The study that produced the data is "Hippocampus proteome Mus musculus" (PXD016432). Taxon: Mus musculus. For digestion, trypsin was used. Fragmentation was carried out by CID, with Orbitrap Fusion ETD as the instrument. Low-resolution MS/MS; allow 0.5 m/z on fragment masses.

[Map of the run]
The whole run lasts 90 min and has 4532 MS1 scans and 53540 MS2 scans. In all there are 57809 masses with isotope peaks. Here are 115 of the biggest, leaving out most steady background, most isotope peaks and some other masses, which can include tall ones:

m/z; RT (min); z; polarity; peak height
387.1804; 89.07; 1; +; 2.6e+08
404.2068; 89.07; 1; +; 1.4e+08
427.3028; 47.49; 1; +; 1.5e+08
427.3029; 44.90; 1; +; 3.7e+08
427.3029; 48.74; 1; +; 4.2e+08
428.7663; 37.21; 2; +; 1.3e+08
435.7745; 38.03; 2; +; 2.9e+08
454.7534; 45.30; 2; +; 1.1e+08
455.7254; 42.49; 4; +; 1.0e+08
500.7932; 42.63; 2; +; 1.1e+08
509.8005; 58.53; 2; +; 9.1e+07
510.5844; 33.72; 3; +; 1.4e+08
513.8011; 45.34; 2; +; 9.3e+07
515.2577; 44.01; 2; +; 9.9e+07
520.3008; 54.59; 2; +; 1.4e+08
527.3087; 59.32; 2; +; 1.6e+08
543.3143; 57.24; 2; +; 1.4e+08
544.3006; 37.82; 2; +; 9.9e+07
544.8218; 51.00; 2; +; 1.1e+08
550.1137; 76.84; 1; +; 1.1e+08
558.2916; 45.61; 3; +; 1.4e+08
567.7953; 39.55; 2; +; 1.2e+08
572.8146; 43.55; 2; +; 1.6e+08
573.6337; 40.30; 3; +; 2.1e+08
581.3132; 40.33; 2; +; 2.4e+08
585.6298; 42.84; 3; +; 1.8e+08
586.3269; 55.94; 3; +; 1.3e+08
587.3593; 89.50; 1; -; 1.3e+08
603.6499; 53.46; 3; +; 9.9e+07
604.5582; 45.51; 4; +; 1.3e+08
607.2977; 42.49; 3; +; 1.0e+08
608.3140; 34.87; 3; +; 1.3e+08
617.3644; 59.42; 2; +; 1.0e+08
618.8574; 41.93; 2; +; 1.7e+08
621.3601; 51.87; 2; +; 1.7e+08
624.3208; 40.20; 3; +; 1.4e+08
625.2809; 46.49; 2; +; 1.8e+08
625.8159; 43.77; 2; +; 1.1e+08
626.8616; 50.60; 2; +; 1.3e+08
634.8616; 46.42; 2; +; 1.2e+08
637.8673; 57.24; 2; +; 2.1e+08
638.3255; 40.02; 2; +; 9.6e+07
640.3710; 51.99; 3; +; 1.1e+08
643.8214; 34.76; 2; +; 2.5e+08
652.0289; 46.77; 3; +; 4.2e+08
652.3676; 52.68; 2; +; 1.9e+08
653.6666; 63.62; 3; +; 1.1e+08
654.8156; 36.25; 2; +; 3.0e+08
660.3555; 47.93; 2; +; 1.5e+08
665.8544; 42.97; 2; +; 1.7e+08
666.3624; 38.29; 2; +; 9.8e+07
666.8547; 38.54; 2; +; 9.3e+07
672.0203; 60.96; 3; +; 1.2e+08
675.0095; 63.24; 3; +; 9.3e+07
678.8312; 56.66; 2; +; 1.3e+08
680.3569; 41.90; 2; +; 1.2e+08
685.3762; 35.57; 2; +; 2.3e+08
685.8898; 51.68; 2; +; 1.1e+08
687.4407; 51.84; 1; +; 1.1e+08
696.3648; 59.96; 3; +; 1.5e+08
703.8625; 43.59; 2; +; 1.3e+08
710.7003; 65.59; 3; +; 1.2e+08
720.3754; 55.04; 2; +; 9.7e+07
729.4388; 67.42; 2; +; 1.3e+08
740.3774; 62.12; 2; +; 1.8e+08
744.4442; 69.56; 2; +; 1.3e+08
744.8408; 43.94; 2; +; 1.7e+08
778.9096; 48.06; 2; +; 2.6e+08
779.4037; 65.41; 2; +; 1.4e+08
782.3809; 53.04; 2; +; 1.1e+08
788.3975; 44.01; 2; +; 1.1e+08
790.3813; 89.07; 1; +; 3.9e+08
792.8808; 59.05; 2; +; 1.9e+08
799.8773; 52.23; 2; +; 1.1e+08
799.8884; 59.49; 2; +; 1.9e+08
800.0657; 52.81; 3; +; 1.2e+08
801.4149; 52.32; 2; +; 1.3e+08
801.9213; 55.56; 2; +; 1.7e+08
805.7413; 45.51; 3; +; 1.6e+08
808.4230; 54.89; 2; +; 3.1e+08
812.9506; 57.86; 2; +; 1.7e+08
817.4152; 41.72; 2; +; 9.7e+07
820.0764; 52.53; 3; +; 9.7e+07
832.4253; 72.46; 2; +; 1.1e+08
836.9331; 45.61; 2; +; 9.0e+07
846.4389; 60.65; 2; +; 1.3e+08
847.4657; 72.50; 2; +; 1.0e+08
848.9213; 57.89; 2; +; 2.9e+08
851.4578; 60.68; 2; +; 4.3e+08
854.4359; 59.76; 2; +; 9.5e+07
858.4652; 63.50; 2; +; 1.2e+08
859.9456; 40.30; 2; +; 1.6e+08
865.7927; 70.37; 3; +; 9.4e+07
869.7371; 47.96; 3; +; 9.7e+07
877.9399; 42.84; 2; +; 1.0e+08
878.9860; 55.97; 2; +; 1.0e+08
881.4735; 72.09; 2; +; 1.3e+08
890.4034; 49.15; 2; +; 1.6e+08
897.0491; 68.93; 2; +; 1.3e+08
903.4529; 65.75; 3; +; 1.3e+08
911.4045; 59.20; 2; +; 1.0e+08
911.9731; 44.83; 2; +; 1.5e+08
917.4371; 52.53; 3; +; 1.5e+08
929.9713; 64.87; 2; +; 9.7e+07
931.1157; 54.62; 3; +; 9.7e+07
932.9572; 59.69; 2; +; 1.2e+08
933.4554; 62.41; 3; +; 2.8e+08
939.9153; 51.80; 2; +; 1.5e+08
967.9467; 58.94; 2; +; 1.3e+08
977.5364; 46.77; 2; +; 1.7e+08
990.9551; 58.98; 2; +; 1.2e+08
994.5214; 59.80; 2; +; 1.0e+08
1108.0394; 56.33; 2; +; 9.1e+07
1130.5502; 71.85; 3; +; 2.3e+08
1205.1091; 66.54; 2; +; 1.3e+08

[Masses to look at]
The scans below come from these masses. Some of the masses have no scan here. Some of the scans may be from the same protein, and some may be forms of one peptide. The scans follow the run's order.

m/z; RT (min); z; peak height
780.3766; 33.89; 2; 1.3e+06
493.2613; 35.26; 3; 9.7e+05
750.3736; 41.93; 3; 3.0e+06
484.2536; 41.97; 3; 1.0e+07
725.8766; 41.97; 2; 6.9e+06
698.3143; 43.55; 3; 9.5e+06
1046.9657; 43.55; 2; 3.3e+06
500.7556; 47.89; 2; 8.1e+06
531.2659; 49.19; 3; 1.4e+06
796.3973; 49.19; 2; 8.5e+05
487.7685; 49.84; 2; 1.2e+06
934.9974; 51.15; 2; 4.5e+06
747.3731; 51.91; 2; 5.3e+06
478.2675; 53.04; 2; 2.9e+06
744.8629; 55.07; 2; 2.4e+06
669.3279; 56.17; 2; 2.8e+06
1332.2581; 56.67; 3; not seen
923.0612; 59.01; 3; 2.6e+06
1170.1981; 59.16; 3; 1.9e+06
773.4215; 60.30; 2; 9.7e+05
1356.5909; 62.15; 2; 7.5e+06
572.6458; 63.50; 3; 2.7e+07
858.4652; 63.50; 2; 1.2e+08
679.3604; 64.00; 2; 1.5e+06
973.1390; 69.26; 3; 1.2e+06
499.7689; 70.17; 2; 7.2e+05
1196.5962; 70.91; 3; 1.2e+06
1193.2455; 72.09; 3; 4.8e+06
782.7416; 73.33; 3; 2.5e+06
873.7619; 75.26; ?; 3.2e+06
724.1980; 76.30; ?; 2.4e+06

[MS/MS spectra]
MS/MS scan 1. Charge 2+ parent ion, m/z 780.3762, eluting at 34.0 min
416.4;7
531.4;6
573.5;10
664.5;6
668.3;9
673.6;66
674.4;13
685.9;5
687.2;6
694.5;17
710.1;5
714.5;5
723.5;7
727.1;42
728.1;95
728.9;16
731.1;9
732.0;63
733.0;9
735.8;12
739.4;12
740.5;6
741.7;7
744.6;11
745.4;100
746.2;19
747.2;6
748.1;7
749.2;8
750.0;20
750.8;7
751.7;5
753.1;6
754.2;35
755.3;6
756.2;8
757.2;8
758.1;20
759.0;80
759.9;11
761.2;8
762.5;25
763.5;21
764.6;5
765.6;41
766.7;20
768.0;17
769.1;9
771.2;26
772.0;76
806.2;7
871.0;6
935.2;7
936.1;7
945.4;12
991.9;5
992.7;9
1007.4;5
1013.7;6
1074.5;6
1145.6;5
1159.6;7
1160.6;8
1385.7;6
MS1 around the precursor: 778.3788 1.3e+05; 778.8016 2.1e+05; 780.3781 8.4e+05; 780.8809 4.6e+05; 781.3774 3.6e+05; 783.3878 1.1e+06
Ranking: {"(carb)-ELEAENYHDIKR": "30%"}
Fragment ions: 416.4 = y3; 531.4 = y4; 668.3 = y5; 945.4 = y7; 1074.5 = y8; 1145.6 = y9; 573.5 = y9^2; 694.5 = y11^2; 1385.7 = b11; 771.2 = precursor-H2O^2

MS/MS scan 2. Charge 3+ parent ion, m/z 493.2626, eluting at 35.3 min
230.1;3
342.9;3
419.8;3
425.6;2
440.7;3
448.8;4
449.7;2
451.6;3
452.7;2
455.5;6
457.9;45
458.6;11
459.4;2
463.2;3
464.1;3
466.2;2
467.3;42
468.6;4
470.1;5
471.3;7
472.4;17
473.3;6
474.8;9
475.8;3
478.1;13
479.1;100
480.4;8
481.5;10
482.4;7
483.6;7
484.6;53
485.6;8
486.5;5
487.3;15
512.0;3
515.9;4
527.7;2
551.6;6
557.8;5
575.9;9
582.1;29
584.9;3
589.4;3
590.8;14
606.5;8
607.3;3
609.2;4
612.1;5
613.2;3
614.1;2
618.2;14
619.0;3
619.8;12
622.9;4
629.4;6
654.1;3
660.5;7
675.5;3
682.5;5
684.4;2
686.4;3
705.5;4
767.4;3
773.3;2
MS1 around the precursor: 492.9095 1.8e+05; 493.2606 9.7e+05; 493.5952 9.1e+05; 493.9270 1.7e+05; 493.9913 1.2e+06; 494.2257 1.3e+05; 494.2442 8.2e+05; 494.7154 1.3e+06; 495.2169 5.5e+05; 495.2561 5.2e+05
Ranking: {"(carb)-AKDEQSAVSMLKK": "30%"}
Fragment ions: 606.5 = y5; 705.5 = y6; 618.2 = y11^2; 773.3 = b7; 607.3 = y5+i

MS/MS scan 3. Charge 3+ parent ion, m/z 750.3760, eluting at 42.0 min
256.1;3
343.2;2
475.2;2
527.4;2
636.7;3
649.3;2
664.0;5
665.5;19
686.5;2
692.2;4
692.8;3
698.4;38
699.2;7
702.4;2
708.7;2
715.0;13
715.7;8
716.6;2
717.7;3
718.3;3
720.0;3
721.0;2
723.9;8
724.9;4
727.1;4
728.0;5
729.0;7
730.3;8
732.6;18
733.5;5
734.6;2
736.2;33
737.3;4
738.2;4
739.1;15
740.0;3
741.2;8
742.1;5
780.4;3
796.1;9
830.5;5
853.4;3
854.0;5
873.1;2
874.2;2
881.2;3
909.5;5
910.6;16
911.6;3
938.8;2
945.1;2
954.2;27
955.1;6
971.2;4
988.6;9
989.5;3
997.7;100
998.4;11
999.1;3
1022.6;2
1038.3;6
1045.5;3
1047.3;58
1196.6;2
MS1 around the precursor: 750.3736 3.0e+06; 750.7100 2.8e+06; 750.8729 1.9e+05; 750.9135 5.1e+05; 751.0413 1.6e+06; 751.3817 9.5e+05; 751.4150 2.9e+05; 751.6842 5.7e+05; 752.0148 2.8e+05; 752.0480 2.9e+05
Ranking: {"(carb)-IVSSNDVGHDEYSTQSLVKK": "80%"}
Fragment ions: 702.4 = y6; 649.3 = y11^2; 796.1 = y14^2; 853.4 = y15^2; 910.6 = y16^2; 954.2 = y17^2; 997.7 = y18^2; 665.5 = y18^3; 1047.3 = y19^2; 698.4 = y19^3; 256.1 = b2; 343.2 = b3; 1196.6 = b11; 723.9 = b13^2; 741.2 = b7-NH3; 715.0 = b13-H2O^2; 730.3 = a7

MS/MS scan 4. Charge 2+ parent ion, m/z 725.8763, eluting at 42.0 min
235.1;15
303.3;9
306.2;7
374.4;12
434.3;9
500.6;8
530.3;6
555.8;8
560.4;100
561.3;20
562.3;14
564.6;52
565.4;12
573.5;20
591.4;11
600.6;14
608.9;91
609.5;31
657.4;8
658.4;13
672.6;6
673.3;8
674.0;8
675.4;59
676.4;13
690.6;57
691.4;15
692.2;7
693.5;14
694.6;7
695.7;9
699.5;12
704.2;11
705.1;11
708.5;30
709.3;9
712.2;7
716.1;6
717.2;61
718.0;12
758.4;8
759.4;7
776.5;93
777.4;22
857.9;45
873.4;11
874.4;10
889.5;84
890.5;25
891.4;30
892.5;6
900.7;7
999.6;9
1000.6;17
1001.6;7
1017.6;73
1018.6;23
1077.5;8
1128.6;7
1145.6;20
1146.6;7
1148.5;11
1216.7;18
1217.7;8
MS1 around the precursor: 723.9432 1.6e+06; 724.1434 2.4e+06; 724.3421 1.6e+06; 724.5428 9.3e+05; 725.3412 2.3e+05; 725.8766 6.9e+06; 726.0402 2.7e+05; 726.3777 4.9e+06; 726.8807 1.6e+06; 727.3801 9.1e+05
Ranking: {"AYAQQLTDWAKR": "99%"}
Fragment ions: 303.3 = y2; 374.4 = y3; 560.4 = y4; 776.5 = y6; 889.5 = y7; 1017.6 = y8; 1145.6 = y9; 573.5 = y9^2; 1216.7 = y10; 608.9 = y10^2; 690.6 = y11^2; 235.1 = b2; 306.2 = b3; 434.3 = b4; 562.3 = b5; 891.4 = b8; 1077.5 = b9; 1148.5 = b10; 999.6 = y8-H2O; 1000.6 = y8-NH3; 1128.6 = y9-NH3; 873.4 = b8-H2O; 657.4 = b6-H2O or y5-H2O; 658.4 = b6-NH3 or y5-NH3; 675.4 = y5 or b6; 758.4 = b7-H2O or y6-H2O; 717.2 = precursor-H2O^2; 561.3 = y4+i; 777.4 = y6+i; 890.5 = y7+i; 892.5 = b8+i; 1001.6 = y8-NH3+i; 1018.6 = y8+i; 1146.6 = y9+i; 1217.7 = y10+i

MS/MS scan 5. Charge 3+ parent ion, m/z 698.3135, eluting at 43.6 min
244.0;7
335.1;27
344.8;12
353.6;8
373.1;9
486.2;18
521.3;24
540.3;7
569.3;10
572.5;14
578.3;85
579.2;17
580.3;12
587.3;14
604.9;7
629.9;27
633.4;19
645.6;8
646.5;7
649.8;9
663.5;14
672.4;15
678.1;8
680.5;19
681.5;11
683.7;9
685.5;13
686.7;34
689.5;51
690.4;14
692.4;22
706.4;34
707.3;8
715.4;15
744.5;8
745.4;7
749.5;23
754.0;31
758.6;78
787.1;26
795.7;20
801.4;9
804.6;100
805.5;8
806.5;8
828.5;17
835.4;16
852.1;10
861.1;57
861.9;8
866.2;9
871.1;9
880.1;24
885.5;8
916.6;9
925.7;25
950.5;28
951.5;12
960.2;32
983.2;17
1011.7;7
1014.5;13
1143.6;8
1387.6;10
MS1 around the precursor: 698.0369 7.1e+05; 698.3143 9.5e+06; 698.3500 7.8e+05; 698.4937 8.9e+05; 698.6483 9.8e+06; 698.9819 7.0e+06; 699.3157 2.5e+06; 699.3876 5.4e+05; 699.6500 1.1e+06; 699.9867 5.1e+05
Ranking: {"AGDELTKLGEEDEQGWC(cam)R": "99%"}
Fragment ions: 335.1 = y2; 521.3 = y3; 578.3 = y4; 706.4 = y5; 353.6 = y5^2; 835.4 = y6; 950.5 = y7; 540.3 = y8^2; 604.9 = y9^2; 633.4 = y10^2; 689.5 = y11^2; 754.0 = y12^2; 804.6 = y13^2; 861.1 = y14^2; 925.7 = y15^2; 983.2 = y16^2; 1011.7 = y17^2; 244.0 = b3; 373.1 = b4; 486.2 = b5; 587.3 = b6; 715.4 = b7; 828.5 = b8; 885.5 = b9; 1014.5 = b10; 1143.6 = b11; 572.5 = b11^2; 629.9 = b12^2; 1387.6 = b13; 758.6 = b14^2; 787.1 = b15^2; 880.1 = b16^2; 960.2 = b17^2; 852.1 = y14-H2O^2; 916.6 = y15-H2O^2; 569.3 = b6-H2O; 685.5 = b13-H2O^2; 749.5 = b14-H2O^2; 871.1 = b16-H2O^2; 692.4 = precursor-H2O^3; 579.2 = y4+i; 707.3 = y5+i; 951.5 = y7+i

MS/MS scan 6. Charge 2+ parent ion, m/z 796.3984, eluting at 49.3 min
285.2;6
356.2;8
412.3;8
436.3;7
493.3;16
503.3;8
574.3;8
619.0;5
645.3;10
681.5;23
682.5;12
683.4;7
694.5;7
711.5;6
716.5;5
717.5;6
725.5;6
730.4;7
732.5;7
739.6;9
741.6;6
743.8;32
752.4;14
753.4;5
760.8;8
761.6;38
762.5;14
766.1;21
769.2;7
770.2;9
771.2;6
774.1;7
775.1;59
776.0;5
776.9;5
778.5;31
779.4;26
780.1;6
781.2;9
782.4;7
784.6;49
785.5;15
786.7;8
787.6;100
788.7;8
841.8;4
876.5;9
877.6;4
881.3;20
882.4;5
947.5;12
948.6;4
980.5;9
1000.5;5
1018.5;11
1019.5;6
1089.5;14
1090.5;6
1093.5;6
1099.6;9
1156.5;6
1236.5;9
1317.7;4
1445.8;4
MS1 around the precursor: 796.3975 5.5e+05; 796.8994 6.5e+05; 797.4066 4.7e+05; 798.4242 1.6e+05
Ranking: {"(carb)-AIGAFAAADSFDHKK": "85%"}
Fragment ions: 412.3 = y3; 761.6 = y6; 876.5 = y7; 947.5 = y8; 1018.5 = y9; 1089.5 = y10; 1236.5 = y11; 619.0 = y11^2; 739.6 = y14^2; 285.2 = b3; 356.2 = b4; 503.3 = b5; 574.3 = b6; 645.3 = b7; 716.5 = b8; 1317.7 = b13; 1445.8 = b14; 1000.5 = y9-H2O; 730.4 = y14-H2O^2; 787.6 = precursor-H2O^2; 762.5 = y6+i; 877.6 = y7+i; 948.6 = y8+i; 1019.5 = y9+i; 1090.5 = y10+i

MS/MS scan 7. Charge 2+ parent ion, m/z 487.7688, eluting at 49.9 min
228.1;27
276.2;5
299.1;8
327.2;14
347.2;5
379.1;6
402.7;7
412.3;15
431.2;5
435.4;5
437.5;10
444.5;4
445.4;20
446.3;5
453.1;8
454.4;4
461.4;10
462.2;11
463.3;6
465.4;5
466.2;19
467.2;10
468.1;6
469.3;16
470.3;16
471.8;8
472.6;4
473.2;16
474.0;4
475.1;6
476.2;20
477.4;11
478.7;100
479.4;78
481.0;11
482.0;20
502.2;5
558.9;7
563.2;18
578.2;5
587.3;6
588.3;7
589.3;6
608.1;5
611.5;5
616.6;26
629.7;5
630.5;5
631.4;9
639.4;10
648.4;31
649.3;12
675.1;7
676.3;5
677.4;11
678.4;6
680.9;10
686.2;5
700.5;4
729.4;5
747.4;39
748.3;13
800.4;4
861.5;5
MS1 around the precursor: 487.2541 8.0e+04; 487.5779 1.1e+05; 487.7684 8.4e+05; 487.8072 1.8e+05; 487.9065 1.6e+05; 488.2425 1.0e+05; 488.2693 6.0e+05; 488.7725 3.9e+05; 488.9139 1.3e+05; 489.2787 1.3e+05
Ranking: no reliable match

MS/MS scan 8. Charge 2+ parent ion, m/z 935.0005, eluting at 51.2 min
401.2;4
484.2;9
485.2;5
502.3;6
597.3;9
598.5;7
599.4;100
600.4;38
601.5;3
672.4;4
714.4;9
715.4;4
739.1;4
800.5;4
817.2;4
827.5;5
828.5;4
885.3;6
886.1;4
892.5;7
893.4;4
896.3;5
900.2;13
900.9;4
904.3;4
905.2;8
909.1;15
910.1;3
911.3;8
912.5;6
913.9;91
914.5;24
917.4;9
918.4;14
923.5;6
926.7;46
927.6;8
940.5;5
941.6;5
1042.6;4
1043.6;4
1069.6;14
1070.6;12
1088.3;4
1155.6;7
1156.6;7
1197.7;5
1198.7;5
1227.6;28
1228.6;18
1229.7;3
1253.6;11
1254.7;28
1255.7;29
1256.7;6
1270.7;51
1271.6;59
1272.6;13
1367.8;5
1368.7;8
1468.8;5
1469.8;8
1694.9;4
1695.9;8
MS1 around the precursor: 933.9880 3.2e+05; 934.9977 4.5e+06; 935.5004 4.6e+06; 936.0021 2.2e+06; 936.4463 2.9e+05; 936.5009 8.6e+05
Ranking: {"(carb)-GHYTIGKEIIDPVLDR": "80%"}
Fragment ions: 599.4 = y5; 714.4 = y6; 827.5 = y7; 940.5 = y8; 1069.6 = y9; 1197.7 = y10; 1254.7 = y11; 1468.8 = y13; 401.2 = b3; 672.4 = b6; 800.5 = b7; 1042.6 = b9; 1155.6 = b10; 1270.7 = b11; 1694.9 = b15; 923.5 = y8-NH3; 484.2 = b4-H2O; 597.3 = b5-H2O; 1253.6 = b11-NH3; 600.4 = y5+i; 715.4 = y6+i; 1070.6 = y9+i

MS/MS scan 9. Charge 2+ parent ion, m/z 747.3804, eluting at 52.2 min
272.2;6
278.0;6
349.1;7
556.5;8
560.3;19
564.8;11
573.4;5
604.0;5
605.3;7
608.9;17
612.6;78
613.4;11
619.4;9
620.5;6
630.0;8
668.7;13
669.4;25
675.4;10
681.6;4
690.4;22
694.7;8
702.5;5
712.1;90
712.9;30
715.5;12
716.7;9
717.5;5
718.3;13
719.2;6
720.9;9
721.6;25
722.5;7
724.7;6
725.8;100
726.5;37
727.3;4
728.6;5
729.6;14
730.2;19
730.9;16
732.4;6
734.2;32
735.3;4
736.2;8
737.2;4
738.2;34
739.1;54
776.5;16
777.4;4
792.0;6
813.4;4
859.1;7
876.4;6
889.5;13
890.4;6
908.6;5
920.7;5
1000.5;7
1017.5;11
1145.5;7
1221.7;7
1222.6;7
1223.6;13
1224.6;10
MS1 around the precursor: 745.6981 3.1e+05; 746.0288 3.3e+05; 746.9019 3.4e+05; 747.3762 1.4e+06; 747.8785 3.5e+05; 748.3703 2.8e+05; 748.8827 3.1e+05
Compared with scan 4, the neutral mass is about 43.01 Da heavier. Recurring here: that scan's y4, y6, y7, y8, y9, y9^2 and y10^2. Shifted by that mass: that scan's b2 to 278.0, b3 to 349.1, b5 to 605.3.
Ranking: {"(carb)-AYAQQLTDWAKR": "80%"}
Fragment ions: 560.3 = y4; 675.4 = y5; 776.5 = y6; 889.5 = y7; 1017.5 = y8; 1145.5 = y9; 573.4 = y9^2; 608.9 = y10^2; 278.0 = b2; 349.1 = b3; 605.3 = b5; 718.3 = b6; 1000.5 = y8-NH3; 690.4 = y11^2 or a6; 738.2 = precursor-H2O^2; 719.2 = b6+i; 777.4 = y6+i; 890.4 = y7+i

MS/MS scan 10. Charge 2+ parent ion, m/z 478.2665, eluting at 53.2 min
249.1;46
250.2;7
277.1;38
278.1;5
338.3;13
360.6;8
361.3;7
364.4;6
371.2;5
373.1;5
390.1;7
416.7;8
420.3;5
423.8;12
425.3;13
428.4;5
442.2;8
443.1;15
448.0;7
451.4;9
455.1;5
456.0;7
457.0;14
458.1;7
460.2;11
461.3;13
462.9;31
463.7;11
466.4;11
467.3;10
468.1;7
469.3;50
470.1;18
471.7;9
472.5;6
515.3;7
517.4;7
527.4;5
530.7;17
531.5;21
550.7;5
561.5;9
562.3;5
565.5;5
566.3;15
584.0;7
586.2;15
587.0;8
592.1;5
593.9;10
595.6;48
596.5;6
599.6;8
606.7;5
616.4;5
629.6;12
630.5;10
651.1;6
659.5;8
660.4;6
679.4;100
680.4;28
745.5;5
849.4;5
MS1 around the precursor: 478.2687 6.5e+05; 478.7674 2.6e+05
Ranking: {"YILDYLR": "70%"}
Fragment ions: 451.4 = y3; 566.3 = y4; 679.4 = y5; 277.1 = b2; 249.1 = a2; 469.3 = precursor-H2O^2; 680.4 = y5+i

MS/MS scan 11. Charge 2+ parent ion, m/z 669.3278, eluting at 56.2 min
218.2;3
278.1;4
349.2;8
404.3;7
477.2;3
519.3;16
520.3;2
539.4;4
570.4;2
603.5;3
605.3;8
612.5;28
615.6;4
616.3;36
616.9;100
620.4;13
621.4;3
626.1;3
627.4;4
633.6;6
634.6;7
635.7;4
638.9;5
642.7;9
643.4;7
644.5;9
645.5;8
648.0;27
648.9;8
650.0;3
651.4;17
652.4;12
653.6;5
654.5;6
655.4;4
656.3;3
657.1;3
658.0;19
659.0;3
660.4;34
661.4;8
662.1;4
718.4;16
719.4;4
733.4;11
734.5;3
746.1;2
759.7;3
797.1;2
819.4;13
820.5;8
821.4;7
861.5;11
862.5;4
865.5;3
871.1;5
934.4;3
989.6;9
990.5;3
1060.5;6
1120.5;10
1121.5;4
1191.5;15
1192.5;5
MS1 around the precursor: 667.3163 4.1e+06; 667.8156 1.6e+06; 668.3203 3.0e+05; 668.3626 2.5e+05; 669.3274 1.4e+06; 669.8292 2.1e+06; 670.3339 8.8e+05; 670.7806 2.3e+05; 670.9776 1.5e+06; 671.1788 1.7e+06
Ranking: {"(carb)-AYAQQLTDWAK": "90%"}
Fragment ions: 218.2 = y2; 404.3 = y3; 519.3 = y4; 620.4 = y5; 733.4 = y6; 861.5 = y7; 989.6 = y8; 1060.5 = y9; 612.5 = y10^2; 278.1 = b2; 349.2 = b3; 477.2 = b4; 605.3 = b5; 718.4 = b6; 819.4 = b7; 934.4 = b8; 1120.5 = b9; 1191.5 = b10; 660.4 = precursor-H2O^2; 520.3 = y4+i; 621.4 = y5+i; 719.4 = b6+i; 734.5 = y6+i; 820.5 = b7+i; 862.5 = y7+i; 990.5 = y8+i; 1121.5 = b9+i; 1192.5 = b10+i

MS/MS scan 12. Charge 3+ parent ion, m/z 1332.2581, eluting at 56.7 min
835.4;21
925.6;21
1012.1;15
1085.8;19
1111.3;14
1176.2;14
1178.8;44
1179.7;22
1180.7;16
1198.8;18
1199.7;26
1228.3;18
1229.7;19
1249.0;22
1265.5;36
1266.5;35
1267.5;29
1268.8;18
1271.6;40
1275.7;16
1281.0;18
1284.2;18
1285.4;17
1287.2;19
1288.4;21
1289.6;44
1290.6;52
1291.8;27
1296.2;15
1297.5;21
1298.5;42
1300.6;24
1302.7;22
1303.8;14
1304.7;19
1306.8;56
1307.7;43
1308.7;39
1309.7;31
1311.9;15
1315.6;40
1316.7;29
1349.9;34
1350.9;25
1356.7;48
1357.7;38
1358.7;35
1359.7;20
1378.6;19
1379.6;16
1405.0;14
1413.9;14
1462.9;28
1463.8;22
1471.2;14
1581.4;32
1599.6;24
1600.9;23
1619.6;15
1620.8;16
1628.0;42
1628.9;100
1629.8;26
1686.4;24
Ranking: {"ALYDYDGQEQDELSFKAGDELTKLGEEDEQGWC(cam)R": "90%"}
Fragment ions: 835.4 = y6; 1265.5 = y10; 1378.6 = y11; 925.6 = y15^2; 1111.3 = y19^2; 1228.3 = y21^2; 1628.0 = y28^2; 1085.8 = y28^3; 1298.5 = b11; 1356.7 = b24-H2O^2; 1266.5 = y10+i; 1379.6 = y11+i

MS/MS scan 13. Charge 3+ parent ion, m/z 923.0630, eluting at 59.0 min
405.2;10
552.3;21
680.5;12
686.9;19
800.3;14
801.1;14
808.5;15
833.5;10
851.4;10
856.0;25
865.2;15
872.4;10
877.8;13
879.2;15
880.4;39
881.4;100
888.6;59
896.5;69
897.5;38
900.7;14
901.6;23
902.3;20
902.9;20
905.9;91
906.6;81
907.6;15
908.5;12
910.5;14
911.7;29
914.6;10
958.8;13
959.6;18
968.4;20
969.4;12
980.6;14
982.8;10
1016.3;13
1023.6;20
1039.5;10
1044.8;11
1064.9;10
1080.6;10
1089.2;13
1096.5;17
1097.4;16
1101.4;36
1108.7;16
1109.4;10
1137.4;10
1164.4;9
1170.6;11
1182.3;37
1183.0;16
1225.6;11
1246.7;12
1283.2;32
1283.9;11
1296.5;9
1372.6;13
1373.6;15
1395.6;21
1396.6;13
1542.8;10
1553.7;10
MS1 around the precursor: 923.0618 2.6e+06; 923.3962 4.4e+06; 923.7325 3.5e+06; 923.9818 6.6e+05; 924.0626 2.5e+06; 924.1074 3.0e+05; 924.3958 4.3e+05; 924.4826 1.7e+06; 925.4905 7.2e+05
Ranking: {"TTPQYMEGMEQVFEQC(cam)QQFEEK": "99%"}
Fragment ions: 405.2 = y3; 552.3 = y4; 680.5 = y5; 808.5 = y6; 968.4 = y7; 1096.5 = y8; 1225.6 = y9; 1372.6 = y10; 686.9 = y10^2; 800.3 = y12^2; 865.2 = y13^2; 958.8 = y15^2; 1023.6 = y16^2; 1089.2 = y17^2; 1170.6 = y18^2; 1283.2 = y20^2; 851.4 = b7; 1039.5 = b9; 1296.5 = b11; 1395.6 = b12; 1542.8 = b13; 900.7 = b15^2; 980.6 = b16^2; 1044.8 = b17^2; 1108.7 = b18^2; 1182.3 = b19^2; 1246.7 = b20^2; 880.4 = a8; 969.4 = y7+i; 1396.6 = b12+i

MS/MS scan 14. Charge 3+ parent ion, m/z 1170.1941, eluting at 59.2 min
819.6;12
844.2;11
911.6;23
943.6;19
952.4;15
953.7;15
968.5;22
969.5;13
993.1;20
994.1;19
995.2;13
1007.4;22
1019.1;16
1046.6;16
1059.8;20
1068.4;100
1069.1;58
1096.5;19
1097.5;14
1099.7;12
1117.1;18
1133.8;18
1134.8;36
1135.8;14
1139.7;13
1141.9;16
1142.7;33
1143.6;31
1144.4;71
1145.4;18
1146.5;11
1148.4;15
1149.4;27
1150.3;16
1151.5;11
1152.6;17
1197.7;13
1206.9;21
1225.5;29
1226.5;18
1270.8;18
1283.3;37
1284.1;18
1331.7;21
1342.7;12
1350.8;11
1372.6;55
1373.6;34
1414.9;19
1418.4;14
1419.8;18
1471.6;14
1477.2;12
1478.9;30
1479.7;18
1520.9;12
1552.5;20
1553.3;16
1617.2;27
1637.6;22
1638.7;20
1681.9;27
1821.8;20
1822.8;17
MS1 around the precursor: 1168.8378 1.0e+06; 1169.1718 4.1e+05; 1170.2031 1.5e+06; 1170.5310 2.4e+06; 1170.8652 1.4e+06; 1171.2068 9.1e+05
Ranking: {"VLEDVGKTTPQYMEGMEQ(deam)VFEQC(cam)QQFEEK": "40%", "VLEDVGKTTPQ(deam)YMEGMEQVFEQC(cam)QQFEEK": "20%", "VLEDVGKTTPQYMEGMEQVFEQC(cam)Q(deam)QFEEK": "10%", "VLEDVGKTTPQYMEGMEQVFEQC(cam)QQ(deam)FEEK": "10%"}
Fragment ions, taking the likeliest candidate: 968.5 = y7; 1096.5 = y8; 1225.5 = y9; 1372.6 = y10; 1471.6 = y11; 1283.3 = y20^2; 1477.2 = y24^2; 1099.7 = y27^3; 943.6 = b9; 1331.7 = b12; 1069.1 = b19^2; 1142.7 = b20^2; 1206.9 = b21^2; 1617.2 = b27^2; 1681.9 = b28^2; 969.5 = y7+i; 1097.5 = y8+i; 1226.5 = y9+i; 1373.6 = y10+i

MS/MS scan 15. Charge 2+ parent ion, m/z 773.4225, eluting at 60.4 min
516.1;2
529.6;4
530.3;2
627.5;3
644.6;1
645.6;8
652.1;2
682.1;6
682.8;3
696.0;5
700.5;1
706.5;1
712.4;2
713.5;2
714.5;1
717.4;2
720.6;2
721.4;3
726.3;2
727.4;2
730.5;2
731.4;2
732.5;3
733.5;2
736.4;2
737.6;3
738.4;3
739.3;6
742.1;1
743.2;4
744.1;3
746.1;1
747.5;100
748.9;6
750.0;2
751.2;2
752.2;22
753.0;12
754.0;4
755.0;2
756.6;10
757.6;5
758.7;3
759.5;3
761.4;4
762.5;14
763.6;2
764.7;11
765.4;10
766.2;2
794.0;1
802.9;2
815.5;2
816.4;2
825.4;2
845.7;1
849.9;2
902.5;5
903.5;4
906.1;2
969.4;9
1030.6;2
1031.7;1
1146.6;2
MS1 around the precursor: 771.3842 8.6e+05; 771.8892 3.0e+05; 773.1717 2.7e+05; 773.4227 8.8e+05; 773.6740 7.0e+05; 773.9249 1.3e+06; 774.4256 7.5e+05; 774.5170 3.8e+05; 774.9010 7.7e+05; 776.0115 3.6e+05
Ranking: unassigned

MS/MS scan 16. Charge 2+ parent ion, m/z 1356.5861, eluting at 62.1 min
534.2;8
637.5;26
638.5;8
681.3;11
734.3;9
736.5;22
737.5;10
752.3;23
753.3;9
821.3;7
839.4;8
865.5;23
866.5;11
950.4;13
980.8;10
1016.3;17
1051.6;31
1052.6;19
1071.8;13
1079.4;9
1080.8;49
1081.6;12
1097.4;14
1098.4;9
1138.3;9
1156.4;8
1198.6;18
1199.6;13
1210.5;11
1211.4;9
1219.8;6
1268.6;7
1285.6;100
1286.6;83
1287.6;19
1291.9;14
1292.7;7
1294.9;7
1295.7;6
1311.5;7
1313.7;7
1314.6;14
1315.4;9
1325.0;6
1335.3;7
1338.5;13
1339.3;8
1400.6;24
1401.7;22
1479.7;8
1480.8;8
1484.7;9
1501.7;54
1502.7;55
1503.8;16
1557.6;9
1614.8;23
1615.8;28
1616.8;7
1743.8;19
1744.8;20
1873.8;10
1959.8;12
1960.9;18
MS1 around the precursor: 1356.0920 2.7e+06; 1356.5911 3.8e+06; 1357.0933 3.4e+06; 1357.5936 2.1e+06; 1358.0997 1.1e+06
Ranking: {"(carb)-SGSYDEASEEITDSFWEVGNYKR": "80%"}
Fragment ions: 637.5 = y5; 736.5 = y6; 865.5 = y7; 1051.6 = y8; 1198.6 = y9; 1285.6 = y10; 1400.6 = y11; 1501.7 = y12; 1614.8 = y13; 1743.8 = y14; 1959.8 = y16; 1080.8 = y18^2; 1219.8 = y20^2; 1098.4 = b10; 1268.6 = y10-NH3; 1484.7 = y12-NH3; 638.5 = y5+i; 737.5 = y6+i; 866.5 = y7+i; 1052.6 = y8+i; 1199.6 = y9+i; 1286.6 = y10+i; 1401.7 = y11+i; 1502.7 = y12+i; 1615.8 = y13+i; 1744.8 = y14+i

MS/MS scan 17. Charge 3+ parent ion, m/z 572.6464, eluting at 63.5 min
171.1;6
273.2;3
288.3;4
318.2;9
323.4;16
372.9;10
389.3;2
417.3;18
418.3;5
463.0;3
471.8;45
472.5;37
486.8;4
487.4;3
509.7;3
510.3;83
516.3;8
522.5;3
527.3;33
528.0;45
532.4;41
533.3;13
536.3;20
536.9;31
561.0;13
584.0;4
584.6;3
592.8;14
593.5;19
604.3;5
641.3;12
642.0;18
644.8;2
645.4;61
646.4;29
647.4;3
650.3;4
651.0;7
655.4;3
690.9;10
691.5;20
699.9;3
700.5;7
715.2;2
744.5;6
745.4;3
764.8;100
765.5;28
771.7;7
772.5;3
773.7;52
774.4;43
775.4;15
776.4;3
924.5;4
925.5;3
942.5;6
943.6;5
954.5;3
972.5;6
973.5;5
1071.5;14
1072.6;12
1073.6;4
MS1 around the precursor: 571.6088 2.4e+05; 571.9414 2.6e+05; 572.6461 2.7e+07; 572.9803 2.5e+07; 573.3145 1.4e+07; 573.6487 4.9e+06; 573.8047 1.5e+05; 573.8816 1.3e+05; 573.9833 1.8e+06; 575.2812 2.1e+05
Ranking: {"AVFVDLEPTVIDEIR": "99%"}
Fragment ions: 288.3 = y2; 744.5 = y6; 372.9 = y6^2; 942.5 = y8; 471.8 = y8^2; 699.9 = y12^2; 773.7 = y13^2; 171.1 = b2; 318.2 = b3; 774.4 = b7; 972.5 = b9; 486.8 = b9^2; 715.2 = b13^2; 771.7 = b14^2; 690.9 = y12-H2O^2; 389.3 = a4; 323.4 = y5^2 or b6^2; 417.3 = y3 or b4; 527.3 = b10-H2O^2 or y9-H2O^2; 532.4 = y4 or b5; 536.3 = y9^2 or b10^2; 592.8 = y10^2 or b11^2; 641.3 = b12-H2O^2 or y11-H2O^2; 645.4 = y5 or b6; 1071.5 = y9 or b10; 745.4 = y6+i; 775.4 = b7+i; 943.6 = y8+i; 973.5 = b9+i

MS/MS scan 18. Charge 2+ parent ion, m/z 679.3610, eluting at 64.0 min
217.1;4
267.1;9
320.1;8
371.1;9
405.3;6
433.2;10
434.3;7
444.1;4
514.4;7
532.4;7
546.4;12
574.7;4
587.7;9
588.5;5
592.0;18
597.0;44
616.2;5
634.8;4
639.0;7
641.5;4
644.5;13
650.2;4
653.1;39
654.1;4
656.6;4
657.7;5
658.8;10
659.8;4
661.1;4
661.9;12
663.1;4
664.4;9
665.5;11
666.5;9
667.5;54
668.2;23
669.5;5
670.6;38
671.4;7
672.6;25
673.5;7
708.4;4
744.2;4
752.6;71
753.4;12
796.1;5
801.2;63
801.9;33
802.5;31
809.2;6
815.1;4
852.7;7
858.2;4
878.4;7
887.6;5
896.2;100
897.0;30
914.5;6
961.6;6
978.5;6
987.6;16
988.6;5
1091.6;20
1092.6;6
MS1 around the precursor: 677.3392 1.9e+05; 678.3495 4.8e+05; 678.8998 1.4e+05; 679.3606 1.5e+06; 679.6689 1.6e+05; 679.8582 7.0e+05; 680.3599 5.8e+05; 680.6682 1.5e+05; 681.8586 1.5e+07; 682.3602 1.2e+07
Ranking: no reliable match

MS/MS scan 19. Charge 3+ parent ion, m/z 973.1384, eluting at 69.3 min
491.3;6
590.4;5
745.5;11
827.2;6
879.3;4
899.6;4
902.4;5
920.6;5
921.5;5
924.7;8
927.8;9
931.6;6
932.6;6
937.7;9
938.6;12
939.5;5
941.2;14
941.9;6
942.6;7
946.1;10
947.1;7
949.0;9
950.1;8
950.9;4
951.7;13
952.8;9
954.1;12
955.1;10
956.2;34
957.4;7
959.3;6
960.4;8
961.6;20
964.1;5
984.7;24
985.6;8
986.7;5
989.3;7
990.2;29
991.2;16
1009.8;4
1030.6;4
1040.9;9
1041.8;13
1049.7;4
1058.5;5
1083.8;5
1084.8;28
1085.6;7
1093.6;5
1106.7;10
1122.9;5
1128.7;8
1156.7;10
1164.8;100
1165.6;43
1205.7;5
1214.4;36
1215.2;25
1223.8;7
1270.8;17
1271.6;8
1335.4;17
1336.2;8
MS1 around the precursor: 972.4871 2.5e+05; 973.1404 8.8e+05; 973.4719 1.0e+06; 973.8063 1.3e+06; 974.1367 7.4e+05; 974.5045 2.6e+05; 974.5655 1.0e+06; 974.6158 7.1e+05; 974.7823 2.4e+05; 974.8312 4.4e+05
Ranking: {"FTELVC(cam)SLSDIYQMEKDIAIEQER": "99%"}
Fragment ions: 827.2 = y13^2; 941.2 = y15^2; 984.7 = y16^2; 1040.9 = y17^2; 1084.8 = y18^2; 1164.8 = y19^2; 1214.4 = y20^2; 1270.8 = y21^2; 1335.4 = y22^2; 491.3 = b4; 590.4 = b5; 1030.6 = b17^2; 745.5 = y6 or y12^2

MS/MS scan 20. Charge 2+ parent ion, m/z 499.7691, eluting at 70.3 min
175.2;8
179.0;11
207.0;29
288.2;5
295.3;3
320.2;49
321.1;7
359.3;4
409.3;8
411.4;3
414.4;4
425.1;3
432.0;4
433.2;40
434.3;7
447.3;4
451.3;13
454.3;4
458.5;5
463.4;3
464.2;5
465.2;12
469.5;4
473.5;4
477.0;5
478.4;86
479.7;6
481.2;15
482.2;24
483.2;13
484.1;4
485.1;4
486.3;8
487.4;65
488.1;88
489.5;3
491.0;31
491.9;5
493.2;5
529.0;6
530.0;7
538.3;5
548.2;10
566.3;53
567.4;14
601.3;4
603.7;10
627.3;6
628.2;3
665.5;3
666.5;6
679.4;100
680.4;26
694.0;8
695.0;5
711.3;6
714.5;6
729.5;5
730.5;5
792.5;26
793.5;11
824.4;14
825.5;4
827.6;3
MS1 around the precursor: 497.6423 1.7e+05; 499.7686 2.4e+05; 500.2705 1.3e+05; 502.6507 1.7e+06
Ranking: {"(carb)-YILDYLR": "90%"}
Fragment ions: 175.2 = y1; 288.2 = y2; 451.3 = y3; 566.3 = y4; 679.4 = y5; 792.5 = y6; 207.0 = b1; 320.2 = b2; 433.2 = b3; 548.2 = b4; 711.3 = b5; 824.4 = b6; 179.0 = a1; 491.0 = precursor-H2O^2; 567.4 = y4+i; 680.4 = y5+i; 793.5 = y6+i; 825.5 = b6+i

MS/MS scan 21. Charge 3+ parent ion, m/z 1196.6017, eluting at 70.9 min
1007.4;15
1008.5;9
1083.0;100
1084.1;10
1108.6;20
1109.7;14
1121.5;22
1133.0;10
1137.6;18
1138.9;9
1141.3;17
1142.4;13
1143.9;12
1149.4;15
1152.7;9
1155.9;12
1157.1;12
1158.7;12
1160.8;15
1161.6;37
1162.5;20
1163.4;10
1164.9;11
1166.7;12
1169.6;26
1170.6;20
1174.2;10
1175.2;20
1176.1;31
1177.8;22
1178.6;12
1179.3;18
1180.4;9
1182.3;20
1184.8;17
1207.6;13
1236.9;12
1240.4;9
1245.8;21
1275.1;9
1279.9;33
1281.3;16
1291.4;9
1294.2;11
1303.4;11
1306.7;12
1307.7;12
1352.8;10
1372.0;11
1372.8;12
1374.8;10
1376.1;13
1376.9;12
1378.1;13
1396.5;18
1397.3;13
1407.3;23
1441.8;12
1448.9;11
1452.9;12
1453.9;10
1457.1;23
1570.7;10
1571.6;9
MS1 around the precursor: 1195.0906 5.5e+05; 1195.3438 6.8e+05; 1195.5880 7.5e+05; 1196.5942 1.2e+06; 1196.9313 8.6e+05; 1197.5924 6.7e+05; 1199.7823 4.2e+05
Ranking: {"LLDPEDISVDHPDEKSIITYVVTYYHYFSK as its M+1 isotope": "85%"}
Fragment ions: 1007.4 = y7; 1108.6 = y8; 1207.6 = y9; 1306.7 = y10; 1570.7 = y12; 1245.8 = y20^2; 1352.8 = y22^2; 1452.9 = y24^2; 1083.0 = y27^3; 1141.3 = b20^2; 1240.4 = b22^2; 1008.5 = y7+i; 1109.7 = y8+i; 1307.7 = y10+i; 1571.6 = y12+i

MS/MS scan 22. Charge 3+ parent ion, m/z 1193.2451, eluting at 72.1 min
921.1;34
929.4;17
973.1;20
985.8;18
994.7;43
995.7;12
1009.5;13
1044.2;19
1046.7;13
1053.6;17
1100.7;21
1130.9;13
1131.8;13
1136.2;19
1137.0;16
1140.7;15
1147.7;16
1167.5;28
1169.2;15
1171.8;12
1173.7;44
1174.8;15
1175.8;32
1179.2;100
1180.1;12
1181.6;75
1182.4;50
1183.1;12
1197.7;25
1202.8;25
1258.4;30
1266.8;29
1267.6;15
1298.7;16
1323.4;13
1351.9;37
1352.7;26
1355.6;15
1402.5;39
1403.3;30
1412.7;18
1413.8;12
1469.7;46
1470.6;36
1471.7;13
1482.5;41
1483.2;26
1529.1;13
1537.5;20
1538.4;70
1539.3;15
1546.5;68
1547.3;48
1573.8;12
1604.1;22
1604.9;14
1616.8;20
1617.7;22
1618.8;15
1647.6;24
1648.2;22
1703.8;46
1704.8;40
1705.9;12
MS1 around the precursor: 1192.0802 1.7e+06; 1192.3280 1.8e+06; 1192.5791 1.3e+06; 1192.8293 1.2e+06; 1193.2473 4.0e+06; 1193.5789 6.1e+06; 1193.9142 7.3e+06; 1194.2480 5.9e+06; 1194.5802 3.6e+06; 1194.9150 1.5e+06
Ranking: {"(carb)-KLSDQC(cam)TGLQGFLVFHSFGGGTGSGFTSLLMER": "75%", "K(carb)LSDQC(cam)TGLQGFLVFHSFGGGTGSGFTSLLMER": "5%"}
Fragment ions, taking the likeliest candidate: 1053.6 = y9; 1197.7 = y11; 1298.7 = y12; 1355.6 = y13; 1412.7 = y14; 1469.7 = y15; 1616.8 = y16; 921.1 = y18^2; 994.7 = y19^2; 1044.2 = y20^2; 1100.7 = y21^2; 1202.8 = y23^2; 1266.8 = y24^2; 1323.4 = y25^2; 1351.9 = y26^2; 1402.5 = y27^2; 1482.5 = y28^2; 1546.5 = y29^2; 1604.1 = y30^2; 1647.6 = y31^2; 1573.8 = b14-NH3; 1140.7 = y10 or b21^2; 1703.8 = y17 or y32^2; 1413.8 = y14+i; 1470.6 = y15+i; 1617.7 = y16+i

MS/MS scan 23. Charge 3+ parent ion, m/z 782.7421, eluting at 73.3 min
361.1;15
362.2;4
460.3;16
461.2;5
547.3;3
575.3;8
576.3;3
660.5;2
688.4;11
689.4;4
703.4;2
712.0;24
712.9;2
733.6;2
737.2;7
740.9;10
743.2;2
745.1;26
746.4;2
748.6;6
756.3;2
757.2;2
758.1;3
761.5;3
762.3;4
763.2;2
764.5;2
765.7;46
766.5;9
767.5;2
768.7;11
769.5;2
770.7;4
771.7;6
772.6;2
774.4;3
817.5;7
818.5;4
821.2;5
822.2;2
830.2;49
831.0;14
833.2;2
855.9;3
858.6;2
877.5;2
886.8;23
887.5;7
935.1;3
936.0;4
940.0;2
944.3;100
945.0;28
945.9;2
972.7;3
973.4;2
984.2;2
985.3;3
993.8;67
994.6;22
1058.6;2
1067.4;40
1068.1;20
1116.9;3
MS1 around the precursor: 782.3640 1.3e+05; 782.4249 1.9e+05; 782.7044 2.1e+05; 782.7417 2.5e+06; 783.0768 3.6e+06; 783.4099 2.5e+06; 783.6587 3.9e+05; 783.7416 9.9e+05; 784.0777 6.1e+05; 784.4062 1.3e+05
Ranking: {"(carb)-AVFVDLEPTVIDEIRNGPYR": "40%"}
Fragment ions: 762.3 = y6; 765.7 = y13^2; 830.2 = y14^2; 886.8 = y15^2; 944.3 = y16^2; 993.8 = y17^2; 1067.4 = y18^2; 712.0 = y18^3; 745.1 = y19^3; 361.1 = b3; 460.3 = b4; 575.3 = b5; 688.4 = b6; 817.5 = b7; 362.2 = b3+i; 461.2 = b4+i; 576.3 = b5+i; 689.4 = b6+i; 763.2 = y6+i; 818.5 = b7+i

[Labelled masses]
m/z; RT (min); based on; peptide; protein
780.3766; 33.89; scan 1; (carb)-ELEAENYHDIKR (only a guess); Sptbn1, if the peptide is right
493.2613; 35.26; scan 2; (carb)-AKDEQSAVSMLKK (only a guess); Sptbn1, if the peptide is right
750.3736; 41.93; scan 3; (carb)-IVSSNDVGHDEYSTQSLVKK (uncertain); Sptbn1, if the peptide is right
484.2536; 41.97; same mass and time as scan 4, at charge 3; AYAQQLTDWAKR; Pacsin1
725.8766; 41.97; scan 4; AYAQQLTDWAKR; Pacsin1
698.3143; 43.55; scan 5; AGDELTKLGEEDEQGWC(cam)R; Pacsin1
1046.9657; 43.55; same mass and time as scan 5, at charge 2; AGDELTKLGEEDEQGWC(cam)R; Pacsin1
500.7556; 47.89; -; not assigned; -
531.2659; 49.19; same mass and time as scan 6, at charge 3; (carb)-AIGAFAAADSFDHKK; Pvalb
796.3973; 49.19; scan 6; (carb)-AIGAFAAADSFDHKK; Pvalb
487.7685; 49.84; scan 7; not assigned; -
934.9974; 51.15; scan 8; (carb)-GHYTIGKEIIDPVLDR (uncertain); Tuba4a, if the peptide is right
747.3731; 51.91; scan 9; (carb)-AYAQQLTDWAKR (uncertain); Pacsin1, if the peptide is right
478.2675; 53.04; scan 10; YILDYLR (uncertain); Kctd12 (or a close relative), if the peptide is right
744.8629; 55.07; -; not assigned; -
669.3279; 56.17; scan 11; (carb)-AYAQQLTDWAK; Pacsin1
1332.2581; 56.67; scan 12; ALYDYDGQEQDELSFKAGDELTKLGEEDEQGWC(cam)R; Pacsin1
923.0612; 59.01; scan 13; TTPQYMEGMEQVFEQC(cam)QQFEEK; Pacsin1
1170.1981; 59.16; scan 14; VLEDVGKTTPQYMEGMEQ(deam)VFEQC(cam)QQFEEK (only a guess); Pacsin1, if the peptide is right
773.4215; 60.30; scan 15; not assigned; -
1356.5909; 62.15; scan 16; (carb)-SGSYDEASEEITDSFWEVGNYKR (uncertain); Pacsin1, if the peptide is right
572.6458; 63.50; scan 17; AVFVDLEPTVIDEIR; Tuba4a
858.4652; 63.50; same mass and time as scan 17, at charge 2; AVFVDLEPTVIDEIR; Tuba4a
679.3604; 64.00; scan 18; not assigned; -
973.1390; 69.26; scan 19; FTELVC(cam)SLSDIYQMEKDIAIEQER; Ptk2b
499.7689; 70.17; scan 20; (carb)-YILDYLR; Kctd12 (or a close relative)
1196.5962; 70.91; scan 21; LLDPEDISVDHPDEKSIITYVVTYYHYFSK as its M+1 isotope; Sptbn1
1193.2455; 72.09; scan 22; (carb)-KLSDQC(cam)TGLQGFLVFHSFGGGTGSGFTSLLMER (uncertain); Tuba4a, if the peptide is right
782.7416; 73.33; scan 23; (carb)-AVFVDLEPTVIDEIRNGPYR (only a guess); Tuba4a, if the peptide is right
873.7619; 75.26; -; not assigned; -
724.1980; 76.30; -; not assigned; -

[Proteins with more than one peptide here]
- Scans 4, 5, 11, 12 and 13: 5 peptides of Protein kinase C and casein kinase substrate in neurons protein 1 (Pacsin1, Q61644). These scans cover residues 52-63, 216-237 and 389-422 of its 441 residues. Scans 9, 14 and 16 may belong here too.